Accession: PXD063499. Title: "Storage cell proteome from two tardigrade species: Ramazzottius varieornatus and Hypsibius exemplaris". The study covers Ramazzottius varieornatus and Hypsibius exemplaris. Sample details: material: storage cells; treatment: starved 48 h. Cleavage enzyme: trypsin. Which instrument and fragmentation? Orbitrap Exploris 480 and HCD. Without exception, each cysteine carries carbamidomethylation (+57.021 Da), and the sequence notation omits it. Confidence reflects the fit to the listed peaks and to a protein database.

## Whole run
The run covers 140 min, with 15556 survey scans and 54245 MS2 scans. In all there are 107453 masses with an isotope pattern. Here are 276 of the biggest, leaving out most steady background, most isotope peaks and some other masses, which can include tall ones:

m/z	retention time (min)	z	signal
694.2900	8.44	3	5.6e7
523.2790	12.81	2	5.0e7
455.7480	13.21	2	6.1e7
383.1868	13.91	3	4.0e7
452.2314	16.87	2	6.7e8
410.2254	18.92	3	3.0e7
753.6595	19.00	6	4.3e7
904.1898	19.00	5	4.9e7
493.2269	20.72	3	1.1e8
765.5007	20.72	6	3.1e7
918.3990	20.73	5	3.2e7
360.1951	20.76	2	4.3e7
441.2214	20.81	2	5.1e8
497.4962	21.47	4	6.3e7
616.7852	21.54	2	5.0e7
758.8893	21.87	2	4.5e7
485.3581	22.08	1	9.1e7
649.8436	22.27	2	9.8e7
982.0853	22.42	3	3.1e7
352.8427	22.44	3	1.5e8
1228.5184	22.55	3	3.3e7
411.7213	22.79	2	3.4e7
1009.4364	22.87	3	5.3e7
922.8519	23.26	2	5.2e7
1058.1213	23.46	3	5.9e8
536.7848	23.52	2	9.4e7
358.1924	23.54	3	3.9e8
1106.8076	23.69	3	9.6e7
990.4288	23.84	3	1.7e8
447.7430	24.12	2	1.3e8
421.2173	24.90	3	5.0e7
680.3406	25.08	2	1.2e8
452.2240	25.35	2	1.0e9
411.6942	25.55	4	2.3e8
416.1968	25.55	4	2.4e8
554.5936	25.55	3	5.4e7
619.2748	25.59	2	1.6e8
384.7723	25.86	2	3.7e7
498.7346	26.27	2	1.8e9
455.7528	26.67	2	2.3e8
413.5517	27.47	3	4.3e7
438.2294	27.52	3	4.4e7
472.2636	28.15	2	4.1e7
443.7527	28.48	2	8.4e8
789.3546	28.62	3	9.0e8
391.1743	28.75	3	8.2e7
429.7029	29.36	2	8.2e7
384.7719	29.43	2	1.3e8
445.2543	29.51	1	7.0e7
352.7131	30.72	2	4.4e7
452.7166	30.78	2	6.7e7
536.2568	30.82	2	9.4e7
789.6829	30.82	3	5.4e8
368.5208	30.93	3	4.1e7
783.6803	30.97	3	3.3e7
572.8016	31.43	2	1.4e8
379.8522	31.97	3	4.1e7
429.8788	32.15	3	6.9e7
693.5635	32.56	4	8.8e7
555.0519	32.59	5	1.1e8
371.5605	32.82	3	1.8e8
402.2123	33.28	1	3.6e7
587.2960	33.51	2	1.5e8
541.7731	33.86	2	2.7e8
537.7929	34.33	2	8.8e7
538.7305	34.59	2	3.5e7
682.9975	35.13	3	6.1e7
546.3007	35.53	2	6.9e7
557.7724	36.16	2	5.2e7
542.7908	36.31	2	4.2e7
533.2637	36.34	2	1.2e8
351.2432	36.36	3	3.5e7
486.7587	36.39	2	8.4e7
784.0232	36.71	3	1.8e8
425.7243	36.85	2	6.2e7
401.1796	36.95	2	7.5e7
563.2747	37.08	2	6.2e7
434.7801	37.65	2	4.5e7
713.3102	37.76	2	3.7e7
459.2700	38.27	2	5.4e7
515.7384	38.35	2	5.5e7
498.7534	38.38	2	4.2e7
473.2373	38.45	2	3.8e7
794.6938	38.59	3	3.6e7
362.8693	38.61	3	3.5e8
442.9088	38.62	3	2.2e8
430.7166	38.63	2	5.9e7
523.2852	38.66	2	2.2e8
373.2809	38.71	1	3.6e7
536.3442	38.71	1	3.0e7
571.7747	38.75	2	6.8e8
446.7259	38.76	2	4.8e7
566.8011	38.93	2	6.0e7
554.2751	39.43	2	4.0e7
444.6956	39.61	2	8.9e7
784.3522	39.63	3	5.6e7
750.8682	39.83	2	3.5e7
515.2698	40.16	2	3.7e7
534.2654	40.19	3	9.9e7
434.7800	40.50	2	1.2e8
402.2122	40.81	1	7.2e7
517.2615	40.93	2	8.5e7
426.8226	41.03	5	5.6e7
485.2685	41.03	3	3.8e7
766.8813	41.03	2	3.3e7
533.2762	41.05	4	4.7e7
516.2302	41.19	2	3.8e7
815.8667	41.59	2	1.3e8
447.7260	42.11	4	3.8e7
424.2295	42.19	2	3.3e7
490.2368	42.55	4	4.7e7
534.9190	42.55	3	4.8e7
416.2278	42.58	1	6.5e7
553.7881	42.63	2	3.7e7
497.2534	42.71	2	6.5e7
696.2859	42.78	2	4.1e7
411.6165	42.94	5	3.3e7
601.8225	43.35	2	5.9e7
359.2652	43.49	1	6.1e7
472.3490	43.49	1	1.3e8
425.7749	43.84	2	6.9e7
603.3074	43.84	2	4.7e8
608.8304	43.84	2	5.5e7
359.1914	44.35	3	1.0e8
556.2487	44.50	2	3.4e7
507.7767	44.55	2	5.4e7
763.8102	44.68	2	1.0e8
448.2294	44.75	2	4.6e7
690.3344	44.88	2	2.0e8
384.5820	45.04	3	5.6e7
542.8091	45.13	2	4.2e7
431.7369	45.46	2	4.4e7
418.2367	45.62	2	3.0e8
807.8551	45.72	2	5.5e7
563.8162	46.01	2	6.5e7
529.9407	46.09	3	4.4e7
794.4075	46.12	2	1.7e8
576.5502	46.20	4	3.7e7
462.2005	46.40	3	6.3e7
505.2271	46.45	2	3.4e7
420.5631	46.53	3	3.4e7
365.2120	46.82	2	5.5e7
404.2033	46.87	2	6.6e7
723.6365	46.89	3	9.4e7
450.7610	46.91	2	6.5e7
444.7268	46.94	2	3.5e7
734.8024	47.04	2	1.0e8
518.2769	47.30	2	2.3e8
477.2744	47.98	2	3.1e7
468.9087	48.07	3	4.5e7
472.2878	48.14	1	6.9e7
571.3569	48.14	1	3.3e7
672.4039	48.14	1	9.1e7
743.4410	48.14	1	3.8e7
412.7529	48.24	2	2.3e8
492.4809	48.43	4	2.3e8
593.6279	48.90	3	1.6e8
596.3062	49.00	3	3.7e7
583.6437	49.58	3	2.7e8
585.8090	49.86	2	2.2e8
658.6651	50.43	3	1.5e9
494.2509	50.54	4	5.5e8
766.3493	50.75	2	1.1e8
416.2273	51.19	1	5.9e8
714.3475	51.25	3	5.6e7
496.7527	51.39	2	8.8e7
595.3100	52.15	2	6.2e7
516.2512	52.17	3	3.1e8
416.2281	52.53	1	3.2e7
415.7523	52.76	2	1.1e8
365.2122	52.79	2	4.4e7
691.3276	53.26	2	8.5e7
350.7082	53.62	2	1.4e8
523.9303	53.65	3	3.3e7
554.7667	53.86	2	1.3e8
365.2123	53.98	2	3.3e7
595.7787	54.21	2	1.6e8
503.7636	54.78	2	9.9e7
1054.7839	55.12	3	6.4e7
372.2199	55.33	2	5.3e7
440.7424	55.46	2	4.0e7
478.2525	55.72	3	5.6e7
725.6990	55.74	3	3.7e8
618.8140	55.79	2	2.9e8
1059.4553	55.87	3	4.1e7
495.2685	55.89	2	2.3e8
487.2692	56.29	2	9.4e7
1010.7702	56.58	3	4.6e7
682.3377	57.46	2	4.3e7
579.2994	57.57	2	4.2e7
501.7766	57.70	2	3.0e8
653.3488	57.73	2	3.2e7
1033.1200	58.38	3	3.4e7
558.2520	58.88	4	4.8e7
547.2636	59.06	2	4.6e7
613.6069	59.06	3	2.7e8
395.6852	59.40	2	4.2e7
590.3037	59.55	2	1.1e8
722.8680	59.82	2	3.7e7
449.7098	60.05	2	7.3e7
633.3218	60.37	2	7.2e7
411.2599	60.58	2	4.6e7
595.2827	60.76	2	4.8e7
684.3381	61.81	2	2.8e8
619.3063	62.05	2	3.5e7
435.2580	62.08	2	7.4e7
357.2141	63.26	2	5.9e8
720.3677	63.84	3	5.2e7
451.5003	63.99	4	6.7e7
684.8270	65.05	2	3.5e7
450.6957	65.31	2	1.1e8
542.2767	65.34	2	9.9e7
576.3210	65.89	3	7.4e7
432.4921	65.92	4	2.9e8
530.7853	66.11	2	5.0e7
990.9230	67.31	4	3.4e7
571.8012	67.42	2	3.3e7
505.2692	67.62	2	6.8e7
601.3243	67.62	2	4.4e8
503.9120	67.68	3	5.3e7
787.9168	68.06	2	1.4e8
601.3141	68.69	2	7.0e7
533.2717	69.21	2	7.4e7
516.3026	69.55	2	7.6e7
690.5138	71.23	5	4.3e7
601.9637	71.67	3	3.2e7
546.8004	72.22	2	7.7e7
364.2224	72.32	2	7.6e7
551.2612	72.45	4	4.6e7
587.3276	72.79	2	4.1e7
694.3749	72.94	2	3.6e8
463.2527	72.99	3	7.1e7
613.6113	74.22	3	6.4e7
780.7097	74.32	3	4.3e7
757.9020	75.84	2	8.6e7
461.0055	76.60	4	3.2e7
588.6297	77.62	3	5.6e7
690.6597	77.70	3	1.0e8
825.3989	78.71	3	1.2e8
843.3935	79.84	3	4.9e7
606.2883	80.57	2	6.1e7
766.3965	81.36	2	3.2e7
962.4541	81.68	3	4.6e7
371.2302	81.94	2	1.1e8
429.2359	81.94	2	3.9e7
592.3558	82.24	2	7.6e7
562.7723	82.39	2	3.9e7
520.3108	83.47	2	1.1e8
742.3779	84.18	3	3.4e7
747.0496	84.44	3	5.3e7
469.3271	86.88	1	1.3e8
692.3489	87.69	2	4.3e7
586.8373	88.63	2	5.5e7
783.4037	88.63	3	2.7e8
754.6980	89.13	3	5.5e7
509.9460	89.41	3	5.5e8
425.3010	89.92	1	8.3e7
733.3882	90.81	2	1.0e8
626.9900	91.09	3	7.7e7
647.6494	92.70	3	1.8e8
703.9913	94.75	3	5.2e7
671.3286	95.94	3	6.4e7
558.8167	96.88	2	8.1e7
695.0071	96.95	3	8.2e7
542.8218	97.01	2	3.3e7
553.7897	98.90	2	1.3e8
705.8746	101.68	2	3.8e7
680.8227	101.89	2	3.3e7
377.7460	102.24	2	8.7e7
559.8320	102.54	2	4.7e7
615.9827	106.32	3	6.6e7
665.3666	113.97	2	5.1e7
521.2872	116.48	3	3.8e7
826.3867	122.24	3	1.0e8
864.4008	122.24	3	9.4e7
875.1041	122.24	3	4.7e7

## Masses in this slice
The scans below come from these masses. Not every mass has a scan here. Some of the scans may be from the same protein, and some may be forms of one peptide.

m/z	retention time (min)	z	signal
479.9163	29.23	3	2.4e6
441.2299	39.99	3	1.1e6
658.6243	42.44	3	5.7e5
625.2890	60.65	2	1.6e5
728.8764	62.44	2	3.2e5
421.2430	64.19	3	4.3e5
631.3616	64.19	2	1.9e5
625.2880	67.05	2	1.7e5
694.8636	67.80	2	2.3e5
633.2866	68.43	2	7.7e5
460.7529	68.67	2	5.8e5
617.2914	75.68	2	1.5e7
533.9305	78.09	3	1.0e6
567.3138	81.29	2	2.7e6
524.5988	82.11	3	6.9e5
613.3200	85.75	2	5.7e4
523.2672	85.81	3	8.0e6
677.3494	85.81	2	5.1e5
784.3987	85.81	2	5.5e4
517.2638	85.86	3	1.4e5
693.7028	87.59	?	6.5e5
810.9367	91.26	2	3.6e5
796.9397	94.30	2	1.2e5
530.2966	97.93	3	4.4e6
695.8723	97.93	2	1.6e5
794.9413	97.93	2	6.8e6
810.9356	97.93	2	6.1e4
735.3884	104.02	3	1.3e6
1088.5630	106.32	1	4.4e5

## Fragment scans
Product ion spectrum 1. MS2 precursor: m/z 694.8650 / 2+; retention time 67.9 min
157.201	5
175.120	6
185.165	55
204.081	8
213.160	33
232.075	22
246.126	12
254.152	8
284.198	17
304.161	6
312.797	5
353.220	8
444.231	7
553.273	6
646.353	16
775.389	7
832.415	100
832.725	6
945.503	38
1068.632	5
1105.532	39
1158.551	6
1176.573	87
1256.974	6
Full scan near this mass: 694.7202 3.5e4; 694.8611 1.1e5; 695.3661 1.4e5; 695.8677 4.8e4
What each peak is: y7 (832.415), y10 (1176.573), a2 (185.165), y9 (1105.532), y8 (945.503), b2 (213.160), int AC (232.075), b3 (284.198), y5 (646.353), int AC-CO (204.081), y6 (775.389), b4 (444.231), y10-H2O (1158.551), y1 (175.120), y2 (304.161), y9++ (553.273)
Top hit: VIACIGETLQER
Certainty: 0.99
Also possible: none

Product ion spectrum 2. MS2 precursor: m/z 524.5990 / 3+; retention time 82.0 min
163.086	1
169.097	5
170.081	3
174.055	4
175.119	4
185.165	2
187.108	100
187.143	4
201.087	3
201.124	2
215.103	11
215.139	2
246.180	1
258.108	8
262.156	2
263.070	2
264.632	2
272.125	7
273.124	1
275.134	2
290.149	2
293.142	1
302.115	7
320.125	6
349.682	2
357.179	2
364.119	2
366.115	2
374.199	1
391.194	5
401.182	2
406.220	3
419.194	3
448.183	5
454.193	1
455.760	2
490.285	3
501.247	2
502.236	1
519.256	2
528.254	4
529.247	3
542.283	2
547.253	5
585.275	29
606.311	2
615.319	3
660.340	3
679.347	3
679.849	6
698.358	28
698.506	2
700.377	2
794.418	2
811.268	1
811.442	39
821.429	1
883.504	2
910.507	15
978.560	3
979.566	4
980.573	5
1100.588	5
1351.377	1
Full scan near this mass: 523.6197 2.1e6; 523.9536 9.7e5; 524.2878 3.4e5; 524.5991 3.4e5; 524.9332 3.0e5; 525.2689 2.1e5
What each peak is: a2 (187.108), y7 (811.442), y5 (585.275), y6 (698.358), y8 (910.507), b2 (215.103), int GAE (258.108), b3 (272.125), int EW[Trp->Kynurenin]-H2O (302.115), int EW[Trp->Kynurenin] (320.125), int GAEW[Trp->Kynurenin] (448.183), y9 (1100.588), y3 (391.194), y1 (175.119), y4 (528.254), y10++ (615.319), y12++ (679.347), int EW[Trp->Kynurenin]V (419.194), int AE (201.087), int W[Trp->Kynurenin]V (290.149), y8++ (455.760), y9-NH3++ (542.283), int W[Trp->Kynurenin]V-CO (262.156), int EW[Trp->Kynurenin]V-H2O (401.182), int VGAE (357.179), y10-H2O++ (606.311), y7-NH3 (794.418), y6++ (349.682), y4++ (264.632), b5-H2O (454.193), y5++ (293.142)
Top hit: DVGAEW[Trp->Kynurenin]VILGHSER
Certainty: 0.90
Also possible: none

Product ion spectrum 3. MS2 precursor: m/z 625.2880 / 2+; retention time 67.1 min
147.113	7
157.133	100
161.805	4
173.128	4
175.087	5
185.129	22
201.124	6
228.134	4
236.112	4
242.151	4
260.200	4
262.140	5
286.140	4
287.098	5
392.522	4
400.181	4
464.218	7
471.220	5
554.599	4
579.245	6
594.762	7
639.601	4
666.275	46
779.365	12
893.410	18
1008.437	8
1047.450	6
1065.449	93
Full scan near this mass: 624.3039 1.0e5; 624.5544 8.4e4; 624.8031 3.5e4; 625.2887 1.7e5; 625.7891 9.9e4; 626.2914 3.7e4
What each peak is: a2 (157.133), y9 (1065.449), y5 (666.275), b2 (185.129), y7 (893.410), y6 (779.365), y8 (1008.437), y1 (147.113), y3 (464.218), int IS (201.124), y9-H2O (1047.450), y4 (579.245), y2 (262.140), int GDN (287.098), b5 (471.220), int NI (228.134), int IS-CO (173.128), int IGD (286.140), b3 (242.151)
Top hit: AIGDNISDW[Oxidation]DK
Certainty: 0.90
Also possible: none

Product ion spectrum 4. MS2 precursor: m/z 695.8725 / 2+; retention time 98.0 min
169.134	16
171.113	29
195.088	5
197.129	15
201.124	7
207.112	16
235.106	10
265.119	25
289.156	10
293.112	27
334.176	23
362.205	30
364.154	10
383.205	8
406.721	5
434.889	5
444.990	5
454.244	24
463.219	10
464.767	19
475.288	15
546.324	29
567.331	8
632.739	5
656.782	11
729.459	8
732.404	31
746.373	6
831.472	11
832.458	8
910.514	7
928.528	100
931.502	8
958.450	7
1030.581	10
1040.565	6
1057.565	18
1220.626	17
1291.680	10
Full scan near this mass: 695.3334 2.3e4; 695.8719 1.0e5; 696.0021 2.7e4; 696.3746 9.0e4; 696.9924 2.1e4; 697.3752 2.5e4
What each peak is: y9 (928.528), y7 (732.404), y4 (362.205), b2 (171.113), y6 (546.324), int YE (293.112), int YE-CO (265.119), int PVWA (454.244), b3 (334.176), y9++ (464.767), y10 (1057.565), y11 (1220.626), int PV-CO (169.134), int AY-CO (207.112), y5 (475.288), int PV (197.129), y8 (831.472), int AY (235.106), y12 (1291.680), b4 (463.219), int AYE (364.154), int PVW (383.205), int PVWAI (567.331), y9-H2O (910.514)
Top hit: VAYEPVWAIGTGK
Certainty: 0.99
Also possible: none

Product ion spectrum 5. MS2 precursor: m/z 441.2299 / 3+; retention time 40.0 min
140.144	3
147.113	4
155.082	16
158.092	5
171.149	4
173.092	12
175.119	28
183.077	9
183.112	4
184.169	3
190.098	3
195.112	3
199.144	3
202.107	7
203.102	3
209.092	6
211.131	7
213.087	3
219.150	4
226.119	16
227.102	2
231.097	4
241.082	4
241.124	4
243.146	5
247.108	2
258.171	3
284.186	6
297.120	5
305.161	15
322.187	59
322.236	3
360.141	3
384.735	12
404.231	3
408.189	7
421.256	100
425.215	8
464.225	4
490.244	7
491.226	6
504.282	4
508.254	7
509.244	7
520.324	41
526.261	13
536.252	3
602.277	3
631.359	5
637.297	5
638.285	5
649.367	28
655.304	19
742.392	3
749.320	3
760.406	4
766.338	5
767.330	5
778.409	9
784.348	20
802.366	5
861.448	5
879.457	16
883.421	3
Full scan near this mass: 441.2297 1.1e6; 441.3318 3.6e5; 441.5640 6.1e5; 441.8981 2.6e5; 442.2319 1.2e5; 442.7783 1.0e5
What each peak is: y3 (421.256), y2 (322.187), y4 (520.324), y5 (649.367), y1 (175.119), b7-H2O (784.348), b6-H2O (655.304), y7 (879.457), y2-NH3 (305.161), b5-H2O (526.261), a2 (173.092), b2-H2O (183.077), y6 (778.409), b4-H2O (425.215), y3++ (211.131), y5-H2O (631.359), y7-H2O (861.448), int NK (243.146), y1-NH3 (158.092), b3-H2O (297.120), int VV-CO (171.149), y6-H2O (760.406), y8++ (504.282), int TE (231.097), y3-NH3 (404.231), int VV (199.144), int TEE (360.141), int TE-CO (203.102), int TE-H2O (213.087), b8-H2O (883.421)
Top hit: EANKTEEVVFR
Certainty: 0.99
Also possible: none

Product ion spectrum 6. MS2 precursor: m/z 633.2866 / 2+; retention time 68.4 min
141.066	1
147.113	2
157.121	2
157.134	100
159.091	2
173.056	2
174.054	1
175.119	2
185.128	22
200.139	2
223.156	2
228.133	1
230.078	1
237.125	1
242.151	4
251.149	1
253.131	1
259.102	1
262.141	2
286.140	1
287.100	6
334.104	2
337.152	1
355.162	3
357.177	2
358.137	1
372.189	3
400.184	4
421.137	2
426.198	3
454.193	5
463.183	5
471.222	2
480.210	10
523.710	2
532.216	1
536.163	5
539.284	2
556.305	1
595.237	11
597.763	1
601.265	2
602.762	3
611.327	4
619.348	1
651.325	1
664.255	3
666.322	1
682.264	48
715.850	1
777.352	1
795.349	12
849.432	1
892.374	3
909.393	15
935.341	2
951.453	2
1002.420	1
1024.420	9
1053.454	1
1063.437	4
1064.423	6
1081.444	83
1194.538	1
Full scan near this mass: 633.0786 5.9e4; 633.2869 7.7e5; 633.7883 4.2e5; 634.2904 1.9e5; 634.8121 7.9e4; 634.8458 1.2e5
Compared with scan 3, this peptide measures about 16.00 Da heavier. Shared peaks include scan 3's b2, b3, b5, y1 and y2. Moved by the same mass: that scan's y3 to 480.210, y4 to 595.237, y5 to 682.264, y6 to 795.349, y7 to 909.393.
What each peak is: a2 (157.134), y9 (1081.444), y5 (682.264), b2 (185.128), y7 (909.393), y6 (795.349), y4 (595.237), y3 (480.210), y8 (1024.420), int GDN (287.100), y9-NH3 (1064.423), y3-NH3 (463.183), int SDW[Dioxidation]D (536.163), b5-NH3 (454.193), y9-H2O (1063.437), int IGDN (400.184), b3 (242.151), y5-H2O (664.255), y7-NH3 (892.374), y2 (262.141), y1 (147.113), int SDW[Dioxidation] (421.137), b4 (357.177), int GD (173.056), b5 (471.222), int NI-CO (200.139), int DW[Dioxidation] (334.104), W immonium (159.091), int IGD (286.140), y10++ (597.763), int NI (228.133), y6-H2O (777.352), y9-H2O++ (532.216), int DN (230.078), y10 (1194.538)
Top hit: AIGDNISDW[Dioxidation]DK
Certainty: 0.90
Also possible: none

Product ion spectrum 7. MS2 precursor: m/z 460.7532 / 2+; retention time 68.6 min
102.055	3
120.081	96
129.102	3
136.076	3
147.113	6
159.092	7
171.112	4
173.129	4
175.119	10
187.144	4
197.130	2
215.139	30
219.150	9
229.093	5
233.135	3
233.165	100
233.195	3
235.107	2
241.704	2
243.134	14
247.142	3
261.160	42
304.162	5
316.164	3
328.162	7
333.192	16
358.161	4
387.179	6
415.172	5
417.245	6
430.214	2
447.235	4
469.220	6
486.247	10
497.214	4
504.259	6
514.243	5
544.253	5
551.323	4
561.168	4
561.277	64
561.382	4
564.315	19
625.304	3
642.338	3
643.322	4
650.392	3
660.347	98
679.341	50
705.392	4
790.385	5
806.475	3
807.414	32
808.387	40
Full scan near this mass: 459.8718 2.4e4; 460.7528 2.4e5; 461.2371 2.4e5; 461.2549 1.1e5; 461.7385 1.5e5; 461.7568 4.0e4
What each peak is: a2 (233.165), y6 (660.347), F immonium (120.081), y5 (561.277), b2 (261.160), y7 (807.414), y2 (333.192), y4-H2O (486.247), int FV-CO (219.150), int VGGN (328.162), W immonium (159.092), b4 (417.245), y4 (504.259), y1 (147.113), y5-NH3 (544.253), int GGN (229.093), int GGNW (415.172), y7-NH3 (790.385), y6-NH3 (643.322), y3 (447.235), int FV (247.142), y1-H2O (129.102), y2-NH3 (316.164), y3-NH3 (430.214)
Top hit: LFVGGNWK
Certainty: 0.99
Also possible: none
Likely co-fragmented peptide: LEDFLER [z=2] - y1 (175.119), b2 (243.134), y2 (304.162), b3 (358.161), y4 (564.315), y5 (679.341), y6 (808.387)

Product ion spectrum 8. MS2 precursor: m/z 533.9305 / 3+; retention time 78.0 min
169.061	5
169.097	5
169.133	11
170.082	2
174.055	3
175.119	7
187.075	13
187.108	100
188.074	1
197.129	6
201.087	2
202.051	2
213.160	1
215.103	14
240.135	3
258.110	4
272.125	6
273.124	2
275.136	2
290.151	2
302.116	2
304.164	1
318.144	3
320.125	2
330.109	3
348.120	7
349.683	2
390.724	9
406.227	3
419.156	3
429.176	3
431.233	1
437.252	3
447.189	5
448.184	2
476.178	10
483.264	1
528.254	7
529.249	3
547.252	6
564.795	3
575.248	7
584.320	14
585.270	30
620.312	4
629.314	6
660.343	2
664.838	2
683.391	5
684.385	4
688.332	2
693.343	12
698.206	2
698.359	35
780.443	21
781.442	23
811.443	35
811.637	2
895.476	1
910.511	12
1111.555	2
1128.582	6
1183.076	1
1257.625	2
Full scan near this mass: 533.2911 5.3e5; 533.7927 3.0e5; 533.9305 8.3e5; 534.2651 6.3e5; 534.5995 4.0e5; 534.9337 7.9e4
Against scan 2, the neutral mass is about 27.99 Da heavier. Recurring here: that scan's b3, y1, y4, y5, y6, y6++, y7 and y8. Shifted by that mass, divided by the ion's charge: that scan's y9 to 1128.582, y10++ to 629.314, y12++ to 693.343.
What each peak is: a2 (187.108), y6 (698.359), y7 (811.443), y5 (585.270), b2 (215.103), y12++ (693.343), y8 (910.511), int GAEW[Dioxidation] (476.178), y4 (528.254), int EW[Dioxidation] (348.120), y1 (175.119), b3 (272.125), y10++ (629.314), y9 (1128.582), int EW[Dioxidation]V (447.189), y10-H2O++ (620.312), int GAE (258.110), y9++ (564.795), y7++ (406.227), int EW[Dioxidation]-H2O (330.109), int AEW[Dioxidation] (419.156), int EW[Dioxidation]V-H2O (429.176), int W[Dioxidation]V (318.144), int EW[Dioxidation]-CO (320.125), int W[Dioxidation]V-CO (290.151), y10 (1257.625), y11++ (664.838), y6++ (349.683), int AE (201.087), y9-NH3 (1111.555), int VI (213.160), y2 (304.164), int W[Dioxidation]VI (431.233)
Top hit: DVGAEW[Dioxidation]VILGHSER
Certainty: 0.90
Also possible: none

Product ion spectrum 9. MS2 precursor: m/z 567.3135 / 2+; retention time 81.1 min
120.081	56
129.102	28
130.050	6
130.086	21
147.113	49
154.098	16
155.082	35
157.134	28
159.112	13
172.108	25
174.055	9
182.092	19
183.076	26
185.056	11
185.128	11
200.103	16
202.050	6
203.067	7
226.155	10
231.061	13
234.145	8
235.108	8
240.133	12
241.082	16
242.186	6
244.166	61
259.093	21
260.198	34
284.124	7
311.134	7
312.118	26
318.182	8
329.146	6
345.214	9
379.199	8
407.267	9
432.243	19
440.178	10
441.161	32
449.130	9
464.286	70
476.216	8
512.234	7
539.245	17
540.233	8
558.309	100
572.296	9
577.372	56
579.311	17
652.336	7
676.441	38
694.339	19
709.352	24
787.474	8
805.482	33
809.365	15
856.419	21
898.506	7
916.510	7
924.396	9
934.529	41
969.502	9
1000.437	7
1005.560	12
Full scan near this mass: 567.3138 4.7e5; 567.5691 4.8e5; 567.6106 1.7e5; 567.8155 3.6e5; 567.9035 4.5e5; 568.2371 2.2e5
What each peak is: p-H2O++ (558.309), y4 (464.286), F immonium (120.081), y5 (577.372), y1 (147.113), y8 (934.529), y6 (676.441), y2 (260.198), y7 (805.482), b4-NH3 (441.161), y1-H2O (129.102), b2-NH3 (183.076), b3-NH3 (312.118), a2 (172.108), b7-H2O (709.352), b8-H2O (856.419), int EE (259.093), y1-NH3 (130.086), b2-H2O (182.092), b5-H2O (539.245), b2 (200.103), int EE-H2O (241.082), y9 (1005.560), b4-H2O (440.178), y3 (407.267), b9-H2O (969.502), b5-NH3 (540.233), int IGF (318.182), y7-H2O (787.474), b6-H2O (652.336), y8-H2O (916.510), b3-H2O (311.134), y2-H2O (242.186), b3 (329.146)
Top hit: QAEEVIGFLK
Certainty: 0.99
Also possible: none

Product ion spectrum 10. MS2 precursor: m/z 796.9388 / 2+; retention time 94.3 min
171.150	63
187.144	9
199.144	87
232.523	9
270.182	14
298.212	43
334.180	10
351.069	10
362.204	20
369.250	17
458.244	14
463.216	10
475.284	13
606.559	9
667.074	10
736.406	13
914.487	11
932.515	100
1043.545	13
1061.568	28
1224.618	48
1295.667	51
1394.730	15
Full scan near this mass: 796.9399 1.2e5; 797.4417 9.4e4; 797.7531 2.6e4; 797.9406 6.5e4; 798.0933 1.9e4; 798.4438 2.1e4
What each peak is: y9 (932.515), b2 (199.144), a2 (171.150), y12 (1295.667), y11 (1224.618), b3 (298.212), y10 (1061.568), y4 (362.204), b4 (369.250), y13 (1394.730), int VVA (270.182), y9-NH3++ (458.244), y7 (736.406), y5 (475.284), y10-H2O (1043.545), int VAYE (463.216)
Top hit: VVVAYEPVW[Trp->Kynurenin]AIGTGK
Certainty: 0.90
Also possible: none

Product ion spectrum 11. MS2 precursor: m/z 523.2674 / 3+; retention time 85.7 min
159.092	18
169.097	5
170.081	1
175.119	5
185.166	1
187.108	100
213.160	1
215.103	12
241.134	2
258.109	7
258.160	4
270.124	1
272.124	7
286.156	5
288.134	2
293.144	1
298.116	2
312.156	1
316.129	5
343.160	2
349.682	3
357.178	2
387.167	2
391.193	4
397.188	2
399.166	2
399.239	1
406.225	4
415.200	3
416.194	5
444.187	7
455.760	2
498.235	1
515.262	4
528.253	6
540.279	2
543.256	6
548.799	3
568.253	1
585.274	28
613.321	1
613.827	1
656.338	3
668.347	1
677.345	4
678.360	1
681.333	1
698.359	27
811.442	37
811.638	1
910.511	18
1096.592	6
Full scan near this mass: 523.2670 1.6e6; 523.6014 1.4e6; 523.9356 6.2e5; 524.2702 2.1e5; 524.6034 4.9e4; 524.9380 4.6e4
Compared with scan 2, this peptide measures about 3.99 Da lighter. Recurring here: scan 2's y4, y5, y5++, y6, y6++, y7, y8 and y8++. Shifted by that mass, divided by the ion's charge: scan 2's y9 to 1096.592, y10++ to 613.321, y12++ to 677.345.
What each peak is: a2 (187.108), y7 (811.442), y5 (585.274), y6 (698.359), y8 (910.511), W immonium (159.092), b2 (215.103), int GAEW (444.187), int GAE (258.109), b3 (272.124), y4 (528.253), y9 (1096.592), int EW (316.129), int WV (286.156), y1 (175.119), int WV-CO (258.160), y12++ (677.345), y7++ (406.225), y3 (391.193), y6++ (349.682), y9++ (548.799), int EWV (415.200), int EW-CO (288.134), int EW-H2O (298.116), y8++ (455.760), int EWV-H2O (397.188), int AEW (387.167), int VGAE (357.178), b4 (343.160), y10++ M+1 (613.827), y10++ (613.321), int WVI (399.239), y5-NH3 (568.253), y6-NH3 (681.333), y12-H2O++ (668.347), int VI-CO (185.166), y5++ (293.144), int VI (213.160)
Top hit: DVGAEWVILGHSER
Certainty: 0.99
Also possible: none

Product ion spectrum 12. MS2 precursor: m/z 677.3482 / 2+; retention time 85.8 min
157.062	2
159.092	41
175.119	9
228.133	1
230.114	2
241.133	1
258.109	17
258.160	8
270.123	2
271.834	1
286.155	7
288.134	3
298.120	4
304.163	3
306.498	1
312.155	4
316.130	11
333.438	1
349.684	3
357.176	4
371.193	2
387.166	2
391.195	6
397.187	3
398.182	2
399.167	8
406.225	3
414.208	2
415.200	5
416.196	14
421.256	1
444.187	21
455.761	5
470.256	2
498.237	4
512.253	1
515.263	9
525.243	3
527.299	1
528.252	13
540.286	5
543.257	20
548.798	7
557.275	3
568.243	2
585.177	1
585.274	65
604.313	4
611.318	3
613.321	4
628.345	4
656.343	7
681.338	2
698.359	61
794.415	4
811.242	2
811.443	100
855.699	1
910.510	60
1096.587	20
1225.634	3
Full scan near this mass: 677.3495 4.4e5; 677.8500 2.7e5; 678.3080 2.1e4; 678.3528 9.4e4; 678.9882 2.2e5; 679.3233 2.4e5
Relative to scan 11, this peptide measures about 214.10 Da lighter. The two peak together, so the shorter may have broken off the longer in the ion source. Recurring here: scan 11's y6++, y7, y7++, y8, y8++, y9, y9++ and y10++.
What each peak is: y7 (811.443), y5 (585.274), y6 (698.359), y8 (910.510), W immonium (159.092), b4 (444.187), y9 (1096.587), b5 (543.257), b3 (258.109), a4 (416.196), y4 (528.252), int EW (316.130), y1 (175.119), a5 (515.263), y2-H2O (286.155), b6 (656.343), y9++ (548.798), y3 (391.195), int EWV (415.200), y9-NH3++ (540.286), y8++ (455.761), y10++ (613.321), a6 (628.345), y10-H2O++ (604.313), y7-NH3 (794.415), int EW-H2O (298.120), int EW-CO (288.134), y6++ (349.684), int EWV-H2O (397.187), y10 (1225.634), y2 (304.163), y7++ (406.225), b5-H2O (525.243), int AEW (387.166), y5-NH3 (568.243), a3 (230.114), y6-NH3 (681.338), int ILGH (421.256)
Top hit: GAEWVILGHSER
Certainty: 0.99
Also possible: none

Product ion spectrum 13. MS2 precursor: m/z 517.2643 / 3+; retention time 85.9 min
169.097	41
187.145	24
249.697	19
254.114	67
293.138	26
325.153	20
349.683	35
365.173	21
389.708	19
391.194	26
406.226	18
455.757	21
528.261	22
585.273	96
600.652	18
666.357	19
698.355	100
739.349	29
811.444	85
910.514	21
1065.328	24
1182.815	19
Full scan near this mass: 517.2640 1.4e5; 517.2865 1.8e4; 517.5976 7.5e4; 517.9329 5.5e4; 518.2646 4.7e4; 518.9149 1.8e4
Relative to scan 11, the neutral mass is about 18.01 Da lighter. Shared peaks include scan 11's y5, y5++, y6, y6++, y7, y7++, y8 and y8++. Shifted by that mass: that scan's b3 to 254.114, b4 to 325.153.
What each peak is: y6 (698.355), y5 (585.273), y7 (811.444), b3 (254.114), a2 (169.097), y6++ (349.683), b7 (739.349), y5++ (293.138), y3 (391.194), y4 (528.261), y8++ (455.757), y8 (910.514), b4 (325.153), y7++ (406.226)
Top hit: D[Dehydrated]VGAEWVILGHSER
Certainty: 0.75
Also possible: DVGAE[Dehydrated]WVILGHSER (0.10)
These differ only in where the modification sits.

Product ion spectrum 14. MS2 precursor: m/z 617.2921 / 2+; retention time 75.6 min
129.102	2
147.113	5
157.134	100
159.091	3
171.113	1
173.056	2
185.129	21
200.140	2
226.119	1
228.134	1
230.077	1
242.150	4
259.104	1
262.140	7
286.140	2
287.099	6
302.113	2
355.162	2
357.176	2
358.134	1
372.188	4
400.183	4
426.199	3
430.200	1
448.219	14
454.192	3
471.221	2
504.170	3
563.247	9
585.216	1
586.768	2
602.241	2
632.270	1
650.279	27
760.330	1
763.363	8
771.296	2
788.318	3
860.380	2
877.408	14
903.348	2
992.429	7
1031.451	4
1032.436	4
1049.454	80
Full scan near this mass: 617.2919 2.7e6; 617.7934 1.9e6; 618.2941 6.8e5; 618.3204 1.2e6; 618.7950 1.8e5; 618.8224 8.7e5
Against scan 3, the neutral mass is about 15.99 Da lighter. The peaks in common include scan 3's b2, b3, b5, y1 and y2. Shifted by that mass: scan 3's y3 to 448.219, y4 to 563.247, y5 to 650.279, y6 to 763.363, y7 to 877.408.
What each peak is: a2 (157.134), y9 (1049.454), y5 (650.279), b2 (185.129), y3 (448.219), y7 (877.408), y4 (563.247), y6 (763.363), y8 (992.429), y2 (262.140), int GDN (287.099), y1 (147.113), int IGDN (400.183), y9-H2O (1031.451), b3 (242.150), y9-NH3 (1032.436), b5-NH3 (454.192), W immonium (159.091), int SDWD (504.170), y7-NH3 (860.380), int DW (302.113), y1-H2O (129.102), b4 (357.176), int IGD (286.140), b5 (471.221), int GD (173.056), int NI-CO (200.140), int IG (171.113), int NI (228.134), y5-H2O (632.270), int DN (230.077)
Top hit: AIGDNISDWDK
Certainty: 0.99
Also possible: none

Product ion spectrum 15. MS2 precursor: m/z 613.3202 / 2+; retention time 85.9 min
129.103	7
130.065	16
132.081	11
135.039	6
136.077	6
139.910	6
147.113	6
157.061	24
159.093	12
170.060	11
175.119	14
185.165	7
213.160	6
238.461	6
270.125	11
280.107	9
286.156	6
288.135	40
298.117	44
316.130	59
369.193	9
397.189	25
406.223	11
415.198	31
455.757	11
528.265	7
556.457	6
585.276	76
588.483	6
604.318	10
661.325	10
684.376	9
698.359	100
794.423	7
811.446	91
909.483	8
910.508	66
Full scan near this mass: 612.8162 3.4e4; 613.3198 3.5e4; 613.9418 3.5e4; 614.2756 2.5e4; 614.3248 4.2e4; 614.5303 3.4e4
Compared with scan 12, the neutral mass is about 128.06 Da lighter. Shared peaks include scan 12's y1, y5, y6, y7, y7++, y8 and y8++. Shifted by that mass: that scan's b4 to 316.130 (b2 here), b5 to 415.198 (b3 here).
What each peak is: y6 (698.359), y7 (811.446), y5 (585.276), y8 (910.508), b2 (316.130), b2-H2O (298.117), a2 (288.135), b3 (415.198), b3-H2O (397.189), y1 (175.119), W immonium (159.093), y7++ (406.223), y8++ (455.757), p-H2O++ (604.318), y7-NH3 (794.423), int VI-CO (185.165), int WV (286.156), int VI (213.160)
Top hit: EWVILGHSER
Certainty: 0.99
Also possible: none

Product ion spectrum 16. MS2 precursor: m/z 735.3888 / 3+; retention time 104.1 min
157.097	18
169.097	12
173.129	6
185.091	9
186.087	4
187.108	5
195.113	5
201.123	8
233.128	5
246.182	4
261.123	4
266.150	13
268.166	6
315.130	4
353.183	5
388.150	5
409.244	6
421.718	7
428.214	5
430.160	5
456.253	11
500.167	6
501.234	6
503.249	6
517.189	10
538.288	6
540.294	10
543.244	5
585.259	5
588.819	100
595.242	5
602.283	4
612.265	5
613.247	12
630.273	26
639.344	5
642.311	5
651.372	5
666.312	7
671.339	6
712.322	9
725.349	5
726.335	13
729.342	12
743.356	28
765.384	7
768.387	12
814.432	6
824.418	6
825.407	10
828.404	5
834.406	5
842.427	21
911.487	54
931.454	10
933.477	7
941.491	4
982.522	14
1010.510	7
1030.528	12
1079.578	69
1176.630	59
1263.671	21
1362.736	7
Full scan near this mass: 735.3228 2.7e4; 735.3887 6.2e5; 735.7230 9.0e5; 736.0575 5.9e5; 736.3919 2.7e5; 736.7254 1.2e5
What each peak is: y10++ (588.819), y9 (1079.578), y10 (1176.630), y7 (911.487), b7 (743.356), b6 (630.273), y11 (1263.671), b8 (842.427), int SP-CO (157.097), y8 (982.522), b7-NH3 (726.335), int PPA (266.150), b6-NH3 (613.247), int PA (169.097), y7++ (456.253), b8-NH3 (825.407), y9++ (540.294), int SP (185.091), b2 (201.123), y12 (1362.736), b10-H2O (1010.510), int PYLEY (666.312), int PYLEYV (765.384), y6 (814.432), int PYLE (503.249), b8-H2O (824.418), a2 (173.129), y3 (409.244), y4 (538.288), b5 (501.234), int PAPYLE (671.339), int SPPA (353.183), int PP (195.113), int PY-CO (233.128), int NAEI (428.214), y5 (651.372), b6-H2O (612.265), int DNAE (430.160), int VS (187.108), b7-H2O (725.349), int PY (261.123), y2 (246.182), int NA (186.087), b9 (941.491), int NAE (315.130)
Top hit: LSDNAEIVVSPPAPYLEYVK
Certainty: 0.99
Also possible: none

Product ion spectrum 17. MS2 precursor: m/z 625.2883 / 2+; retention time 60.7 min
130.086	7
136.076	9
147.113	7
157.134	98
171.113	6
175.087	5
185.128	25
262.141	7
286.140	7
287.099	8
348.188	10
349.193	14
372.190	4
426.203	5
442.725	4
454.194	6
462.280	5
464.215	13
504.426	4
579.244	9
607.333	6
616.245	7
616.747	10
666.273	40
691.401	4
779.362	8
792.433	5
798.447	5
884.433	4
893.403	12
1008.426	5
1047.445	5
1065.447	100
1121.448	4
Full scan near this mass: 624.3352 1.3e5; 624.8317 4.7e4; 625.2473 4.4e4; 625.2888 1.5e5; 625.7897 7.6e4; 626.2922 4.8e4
Same precursor as scan 3, but 6 min earlier. The peaks in common include scan 3's y2, y3, y4, y5, y6, y7, y8 and y9.
What each peak is: y9 (1065.447), a2 (157.134), y5 (666.273), b2 (185.128), y3 (464.215), y7 (893.403), y4 (579.244), y6 (779.362), int GDN (287.099), y1-NH3 (130.086), y2 (262.141), int IGD (286.140), y1 (147.113), int IG (171.113), b5-NH3 (454.194), y9-H2O (1047.445), y8 (1008.426)
Top hit: AIGDNISDW[Oxidation]DK
Certainty: 0.90
Also possible: none

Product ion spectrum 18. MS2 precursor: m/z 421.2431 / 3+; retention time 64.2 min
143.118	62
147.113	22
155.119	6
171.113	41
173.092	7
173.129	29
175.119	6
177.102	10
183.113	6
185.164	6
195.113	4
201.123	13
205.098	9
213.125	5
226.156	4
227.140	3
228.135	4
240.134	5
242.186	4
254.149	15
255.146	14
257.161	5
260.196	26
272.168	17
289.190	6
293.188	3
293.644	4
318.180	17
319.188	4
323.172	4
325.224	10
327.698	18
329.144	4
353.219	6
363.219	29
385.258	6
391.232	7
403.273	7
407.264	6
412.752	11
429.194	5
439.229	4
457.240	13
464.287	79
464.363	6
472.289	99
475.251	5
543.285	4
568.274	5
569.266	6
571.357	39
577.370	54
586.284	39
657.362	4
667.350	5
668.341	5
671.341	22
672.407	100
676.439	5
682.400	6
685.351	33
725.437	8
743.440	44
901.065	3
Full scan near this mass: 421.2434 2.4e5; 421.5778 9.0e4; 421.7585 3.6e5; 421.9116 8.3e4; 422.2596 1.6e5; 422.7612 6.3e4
Compared with scan 9, this peptide measures about 128.10 Da heavier. Shared peaks include that scan's y1, y2, y3, y4, y5 and y6. Shifted by that mass: that scan's b3 to 457.240 (b4 here).
What each peak is: y4 (464.287), y5 (577.370), b5 (586.284), b6 (685.351), y2 (260.196), y1 (147.113), int IGF (318.180), b4 (457.240), y3 (407.264), y5++ (289.190), b5-H2O (568.274), b2 (257.161), y6 (676.439), b2-NH3 (240.134), b5++ (293.644), y2-H2O (242.186), int QAE (329.144), b4-H2O (439.229)
Top hit: KQAEEVIGFLK
Certainty: 0.99
Also possible: none

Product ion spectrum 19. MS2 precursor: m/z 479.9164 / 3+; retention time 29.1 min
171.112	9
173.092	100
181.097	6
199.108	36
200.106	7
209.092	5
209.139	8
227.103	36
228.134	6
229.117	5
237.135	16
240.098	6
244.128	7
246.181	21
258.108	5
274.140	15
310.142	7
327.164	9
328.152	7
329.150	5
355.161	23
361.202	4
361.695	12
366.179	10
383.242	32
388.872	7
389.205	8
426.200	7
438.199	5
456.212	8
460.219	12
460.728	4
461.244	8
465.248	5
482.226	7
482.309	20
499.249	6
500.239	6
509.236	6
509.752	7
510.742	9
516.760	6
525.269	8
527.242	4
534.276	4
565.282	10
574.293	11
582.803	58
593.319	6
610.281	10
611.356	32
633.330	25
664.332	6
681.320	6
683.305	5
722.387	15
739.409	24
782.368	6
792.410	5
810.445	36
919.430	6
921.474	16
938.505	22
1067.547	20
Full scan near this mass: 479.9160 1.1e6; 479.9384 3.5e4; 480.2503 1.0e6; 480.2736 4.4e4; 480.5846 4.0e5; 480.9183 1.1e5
What each peak is: b2 (173.092), y10++ (582.803), y7 (810.445), int PE (227.103), int TP (199.108), y5 (611.356), y3 (383.242), y11++ (633.330), y6 (739.409), int PEQ (355.161), y8 (938.505), y2 (246.181), y4 (482.309), y9 (1067.547), y8-NH3 (921.474), int VH (237.135), b3 (274.140), y6-NH3 (722.387), y6-NH3++ (361.695), y10-NH3++ (574.293), b6-H2O (610.281), int EVH (366.179), int TP-CO (171.112), int VH-CO (209.139), y9-H2O++ (525.269), y8-NH3++ (461.244), y10+++ M+1 (389.205), int TPEQ (456.212), int TPE-H2O (310.142), y10+++ (388.872), int TPE (328.152), b5-H2O (482.226), int PEQA (426.200), b7-H2O (681.320), int EQ-H2O (240.098), int TP-H2O (181.097), b5 (500.239), int EQ (258.108), int EVHV (465.248), int EV (229.117), int PE-H2O (209.092), y6-H2O++ (361.202), y9++ (534.276)
Top hit: TATPEQAQEVHVK
Certainty: 0.99
Also possible: none

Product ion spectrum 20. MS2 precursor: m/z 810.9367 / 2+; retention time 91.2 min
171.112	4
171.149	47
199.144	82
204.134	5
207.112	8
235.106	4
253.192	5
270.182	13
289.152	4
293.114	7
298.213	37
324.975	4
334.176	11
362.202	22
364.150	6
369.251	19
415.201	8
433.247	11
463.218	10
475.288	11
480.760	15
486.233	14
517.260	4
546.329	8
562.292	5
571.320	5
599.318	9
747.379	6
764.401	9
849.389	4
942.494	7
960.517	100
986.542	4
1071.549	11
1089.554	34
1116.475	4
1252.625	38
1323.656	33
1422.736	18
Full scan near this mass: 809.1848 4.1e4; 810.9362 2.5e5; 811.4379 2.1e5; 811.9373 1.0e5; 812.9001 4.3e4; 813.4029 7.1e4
Against scan 10, this peptide measures about 28.00 Da heavier. The peaks in common include scan 10's b2, b3, b4, y4 and y5. Shifted by that mass: scan 10's y7 to 764.401, y9 to 960.517, y10 to 1089.554, y11 to 1252.625, y12 to 1323.656.
What each peak is: y9 (960.517), b2 (199.144), a2 (171.149), y11 (1252.625), b3 (298.213), y10 (1089.554), y12 (1323.656), y4 (362.202), b4 (369.251), y13 (1422.736), y9++ (480.760), int PVW[Dioxidation]A (486.233), int VVA (270.182), y10-H2O (1071.549), int VAY (334.176), y5 (475.288), int VVAY (433.247), int VAYE (463.218), y7 (764.401), int PVW[Dioxidation]AI (599.318), y6 (546.329), int PVW[Dioxidation] (415.201), int AY-CO (207.112), int YE (293.114), y9-H2O (942.494), y7-NH3 (747.379), int AYE (364.150), y2 (204.134), int VA (171.112), int AY (235.106)
Top hit: VVVAYEPVW[Dioxidation]AIGTGK
Certainty: 0.90
Also possible: none

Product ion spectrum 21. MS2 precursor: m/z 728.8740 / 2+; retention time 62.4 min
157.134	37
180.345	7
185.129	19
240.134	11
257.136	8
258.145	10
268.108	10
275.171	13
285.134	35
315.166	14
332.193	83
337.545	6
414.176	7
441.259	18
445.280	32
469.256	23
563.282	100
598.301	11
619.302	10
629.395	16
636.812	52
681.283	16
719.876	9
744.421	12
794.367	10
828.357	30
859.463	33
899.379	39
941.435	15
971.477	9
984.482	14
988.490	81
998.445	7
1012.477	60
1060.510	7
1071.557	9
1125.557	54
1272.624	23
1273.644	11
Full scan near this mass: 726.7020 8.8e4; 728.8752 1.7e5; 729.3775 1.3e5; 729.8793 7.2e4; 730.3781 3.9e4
What each peak is: b10++ (563.282), b3 (332.193), y9 (988.490), b9 (1012.477), b10 (1125.557), y11++ (636.812), b8 (899.379), a2 (157.134), int FH (285.134), y8 (859.463), y4 (445.280), b7 (828.357), y11 (1272.624), b4 (469.256), b2 (185.129), a4 (441.259), y6 (629.395), y3-NH3 (315.166), a9 (984.482), y2 (275.171), y7 (744.421), b5 (598.301), y2-NH3 (258.145), y9-NH3 (971.477), p-H2O++ (719.876), int FHE (414.176)
Top hit: AIFHEDDALIGQK
Certainty: 0.99
Also possible: none

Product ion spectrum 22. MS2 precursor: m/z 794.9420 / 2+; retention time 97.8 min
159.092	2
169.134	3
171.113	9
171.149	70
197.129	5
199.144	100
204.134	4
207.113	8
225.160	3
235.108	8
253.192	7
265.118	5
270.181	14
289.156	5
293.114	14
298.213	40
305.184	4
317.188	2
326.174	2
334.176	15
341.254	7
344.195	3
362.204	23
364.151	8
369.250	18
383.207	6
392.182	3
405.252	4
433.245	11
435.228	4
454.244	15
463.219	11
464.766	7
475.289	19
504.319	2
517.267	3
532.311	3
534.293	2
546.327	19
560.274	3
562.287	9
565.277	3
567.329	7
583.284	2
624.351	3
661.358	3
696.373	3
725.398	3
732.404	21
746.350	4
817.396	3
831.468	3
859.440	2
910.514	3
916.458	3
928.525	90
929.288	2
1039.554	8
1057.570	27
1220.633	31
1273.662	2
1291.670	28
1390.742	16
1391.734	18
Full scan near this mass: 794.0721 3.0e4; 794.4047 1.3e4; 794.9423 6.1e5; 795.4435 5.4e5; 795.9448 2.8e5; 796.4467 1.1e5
Relative to scan 10, this peptide measures about 3.99 Da lighter. The peaks in common include that scan's b2, b3, b4, y4 and y5. Shifted by that mass: that scan's y7 to 732.404, y9 to 928.525, y10 to 1057.570, y11 to 1220.633, y12 to 1291.670.
What each peak is: b2 (199.144), y9 (928.525), a2 (171.149), b3 (298.213), y11 (1220.633), y12 (1291.670), y10 (1057.570), y4 (362.204), y7 (732.404), y6 (546.327), y5 (475.289), y13 M+1 (1391.734), b4 (369.250), y13 (1390.742), int PVWA (454.244), int VAY (334.176), int VVA (270.181), int YE (293.114), int VAYE (463.219), int VVAY (433.245), int VA (171.113), int AY-CO (207.113), y10-H2O (1039.554), int AY (235.108), int AYE (364.151), y9++ (464.766), int PVWAI (567.329), a4 (341.254), int PVW (383.207), int YE-CO (265.118), int PV (197.129), y2 (204.134), y3 (305.184), y9-H2O (910.514), b5 (532.311), y8 (831.468), int PV-CO (169.134), b6 (661.358), int PVWAIG (624.351), y4-H2O (344.195), a5 (504.319), W immonium (159.092), y12-H2O (1273.662), int EPV (326.174)
Top hit: VVVAYEPVWAIGTGK
Certainty: 0.99
Also possible: none

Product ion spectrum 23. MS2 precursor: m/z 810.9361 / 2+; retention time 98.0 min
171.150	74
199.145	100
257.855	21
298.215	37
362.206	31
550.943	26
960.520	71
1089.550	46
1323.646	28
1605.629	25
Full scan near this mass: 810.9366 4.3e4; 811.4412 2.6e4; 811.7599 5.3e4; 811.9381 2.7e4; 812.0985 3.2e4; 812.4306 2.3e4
What each peak is: b2 (199.145), a2 (171.150), y9 (960.520), y10 (1089.550), b3 (298.215), y4 (362.206), y12 (1323.646)
Top hit: VVVAYEPVW[Dioxidation]AIGTGK
Certainty: 0.35
Also possible: none

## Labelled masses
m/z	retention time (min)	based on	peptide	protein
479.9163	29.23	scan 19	TATPEQAQEVHVK	Triosephosphate isomerase (A0A1D1VWH4)
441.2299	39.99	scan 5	EANKTEEVVFR	Triosephosphate isomerase (A0A1D1VWH4)
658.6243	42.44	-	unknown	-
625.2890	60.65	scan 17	AIGDNISDW[Oxidation]DK	Triosephosphate isomerase (A0A1D1VWH4)
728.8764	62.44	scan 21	AIFHEDDALIGQK	Triosephosphate isomerase (A0A1D1VWH4)
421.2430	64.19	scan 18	KQAEEVIGFLK	Triosephosphate isomerase (A0A1D1VWH4)
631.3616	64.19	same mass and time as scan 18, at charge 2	KQAEEVIGFLK	Triosephosphate isomerase (A0A1D1VWH4)
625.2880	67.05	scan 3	AIGDNISDW[Oxidation]DK	Triosephosphate isomerase (A0A1D1VWH4)
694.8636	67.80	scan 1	VIACIGETLQER	Triosephosphate isomerase (A0A1D1VWH4)
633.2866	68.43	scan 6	AIGDNISDW[Dioxidation]DK	Triosephosphate isomerase (A0A1D1VWH4)
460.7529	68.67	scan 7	LFVGGNWK	Triosephosphate isomerase (A0A1D1VWH4)
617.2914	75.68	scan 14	AIGDNISDWDK	Triosephosphate isomerase (A0A1D1VWH4)
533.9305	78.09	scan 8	DVGAEW[Dioxidation]VILGHSER	Triosephosphate isomerase (A0A1D1VWH4)
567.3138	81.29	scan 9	QAEEVIGFLK	Triosephosphate isomerase (A0A1D1VWH4)
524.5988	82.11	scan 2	DVGAEW[Trp->Kynurenin]VILGHSER	Triosephosphate isomerase (A0A1D1VWH4)
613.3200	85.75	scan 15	EWVILGHSER	Triosephosphate isomerase (A0A1D1VWH4)
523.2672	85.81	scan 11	DVGAEWVILGHSER	Triosephosphate isomerase (A0A1D1VWH4)
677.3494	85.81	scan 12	GAEWVILGHSER	Triosephosphate isomerase (A0A1D1VWH4)
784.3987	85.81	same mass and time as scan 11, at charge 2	DVGAEWVILGHSER	Triosephosphate isomerase (A0A1D1VWH4)
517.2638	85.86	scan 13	D[Dehydrated]VGAEWVILGHSER (site uncertain)	Triosephosphate isomerase (A0A1D1VWH4)
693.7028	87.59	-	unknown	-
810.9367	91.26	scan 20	VVVAYEPVW[Dioxidation]AIGTGK	Triosephosphate isomerase (A0A1D1VWH4)
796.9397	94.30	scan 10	VVVAYEPVW[Trp->Kynurenin]AIGTGK	Triosephosphate isomerase (A0A1D1VWH4)
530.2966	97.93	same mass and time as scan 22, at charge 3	VVVAYEPVWAIGTGK	Triosephosphate isomerase (A0A1D1VWH4)
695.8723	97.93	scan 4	VAYEPVWAIGTGK	Triosephosphate isomerase (A0A1D1VWH4)
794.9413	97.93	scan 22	VVVAYEPVWAIGTGK	Triosephosphate isomerase (A0A1D1VWH4)
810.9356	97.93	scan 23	VVVAYEPVW[Dioxidation]AIGTGK (only a guess)	Triosephosphate isomerase (A0A1D1VWH4), if the peptide is right
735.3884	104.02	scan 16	LSDNAEIVVSPPAPYLEYVK	Triosephosphate isomerase (A0A1D1VWH4)
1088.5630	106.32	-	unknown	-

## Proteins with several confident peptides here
- Scans 1, 2, 3, 4, 5, 6, 7, 8, 9, 10, 11, 12, 13, 14, 15, 16, 17, 18, 19, 20, 21 and 22: 14 peptides of Triosephosphate isomerase (RvY_15542-1, A0A1D1VWH4). These scans cover residues 7-14, 20-30, 34-53, 86-99, 101-113, 124-146 and 150-188 of its 245 residues. Scan 23 may belong here too.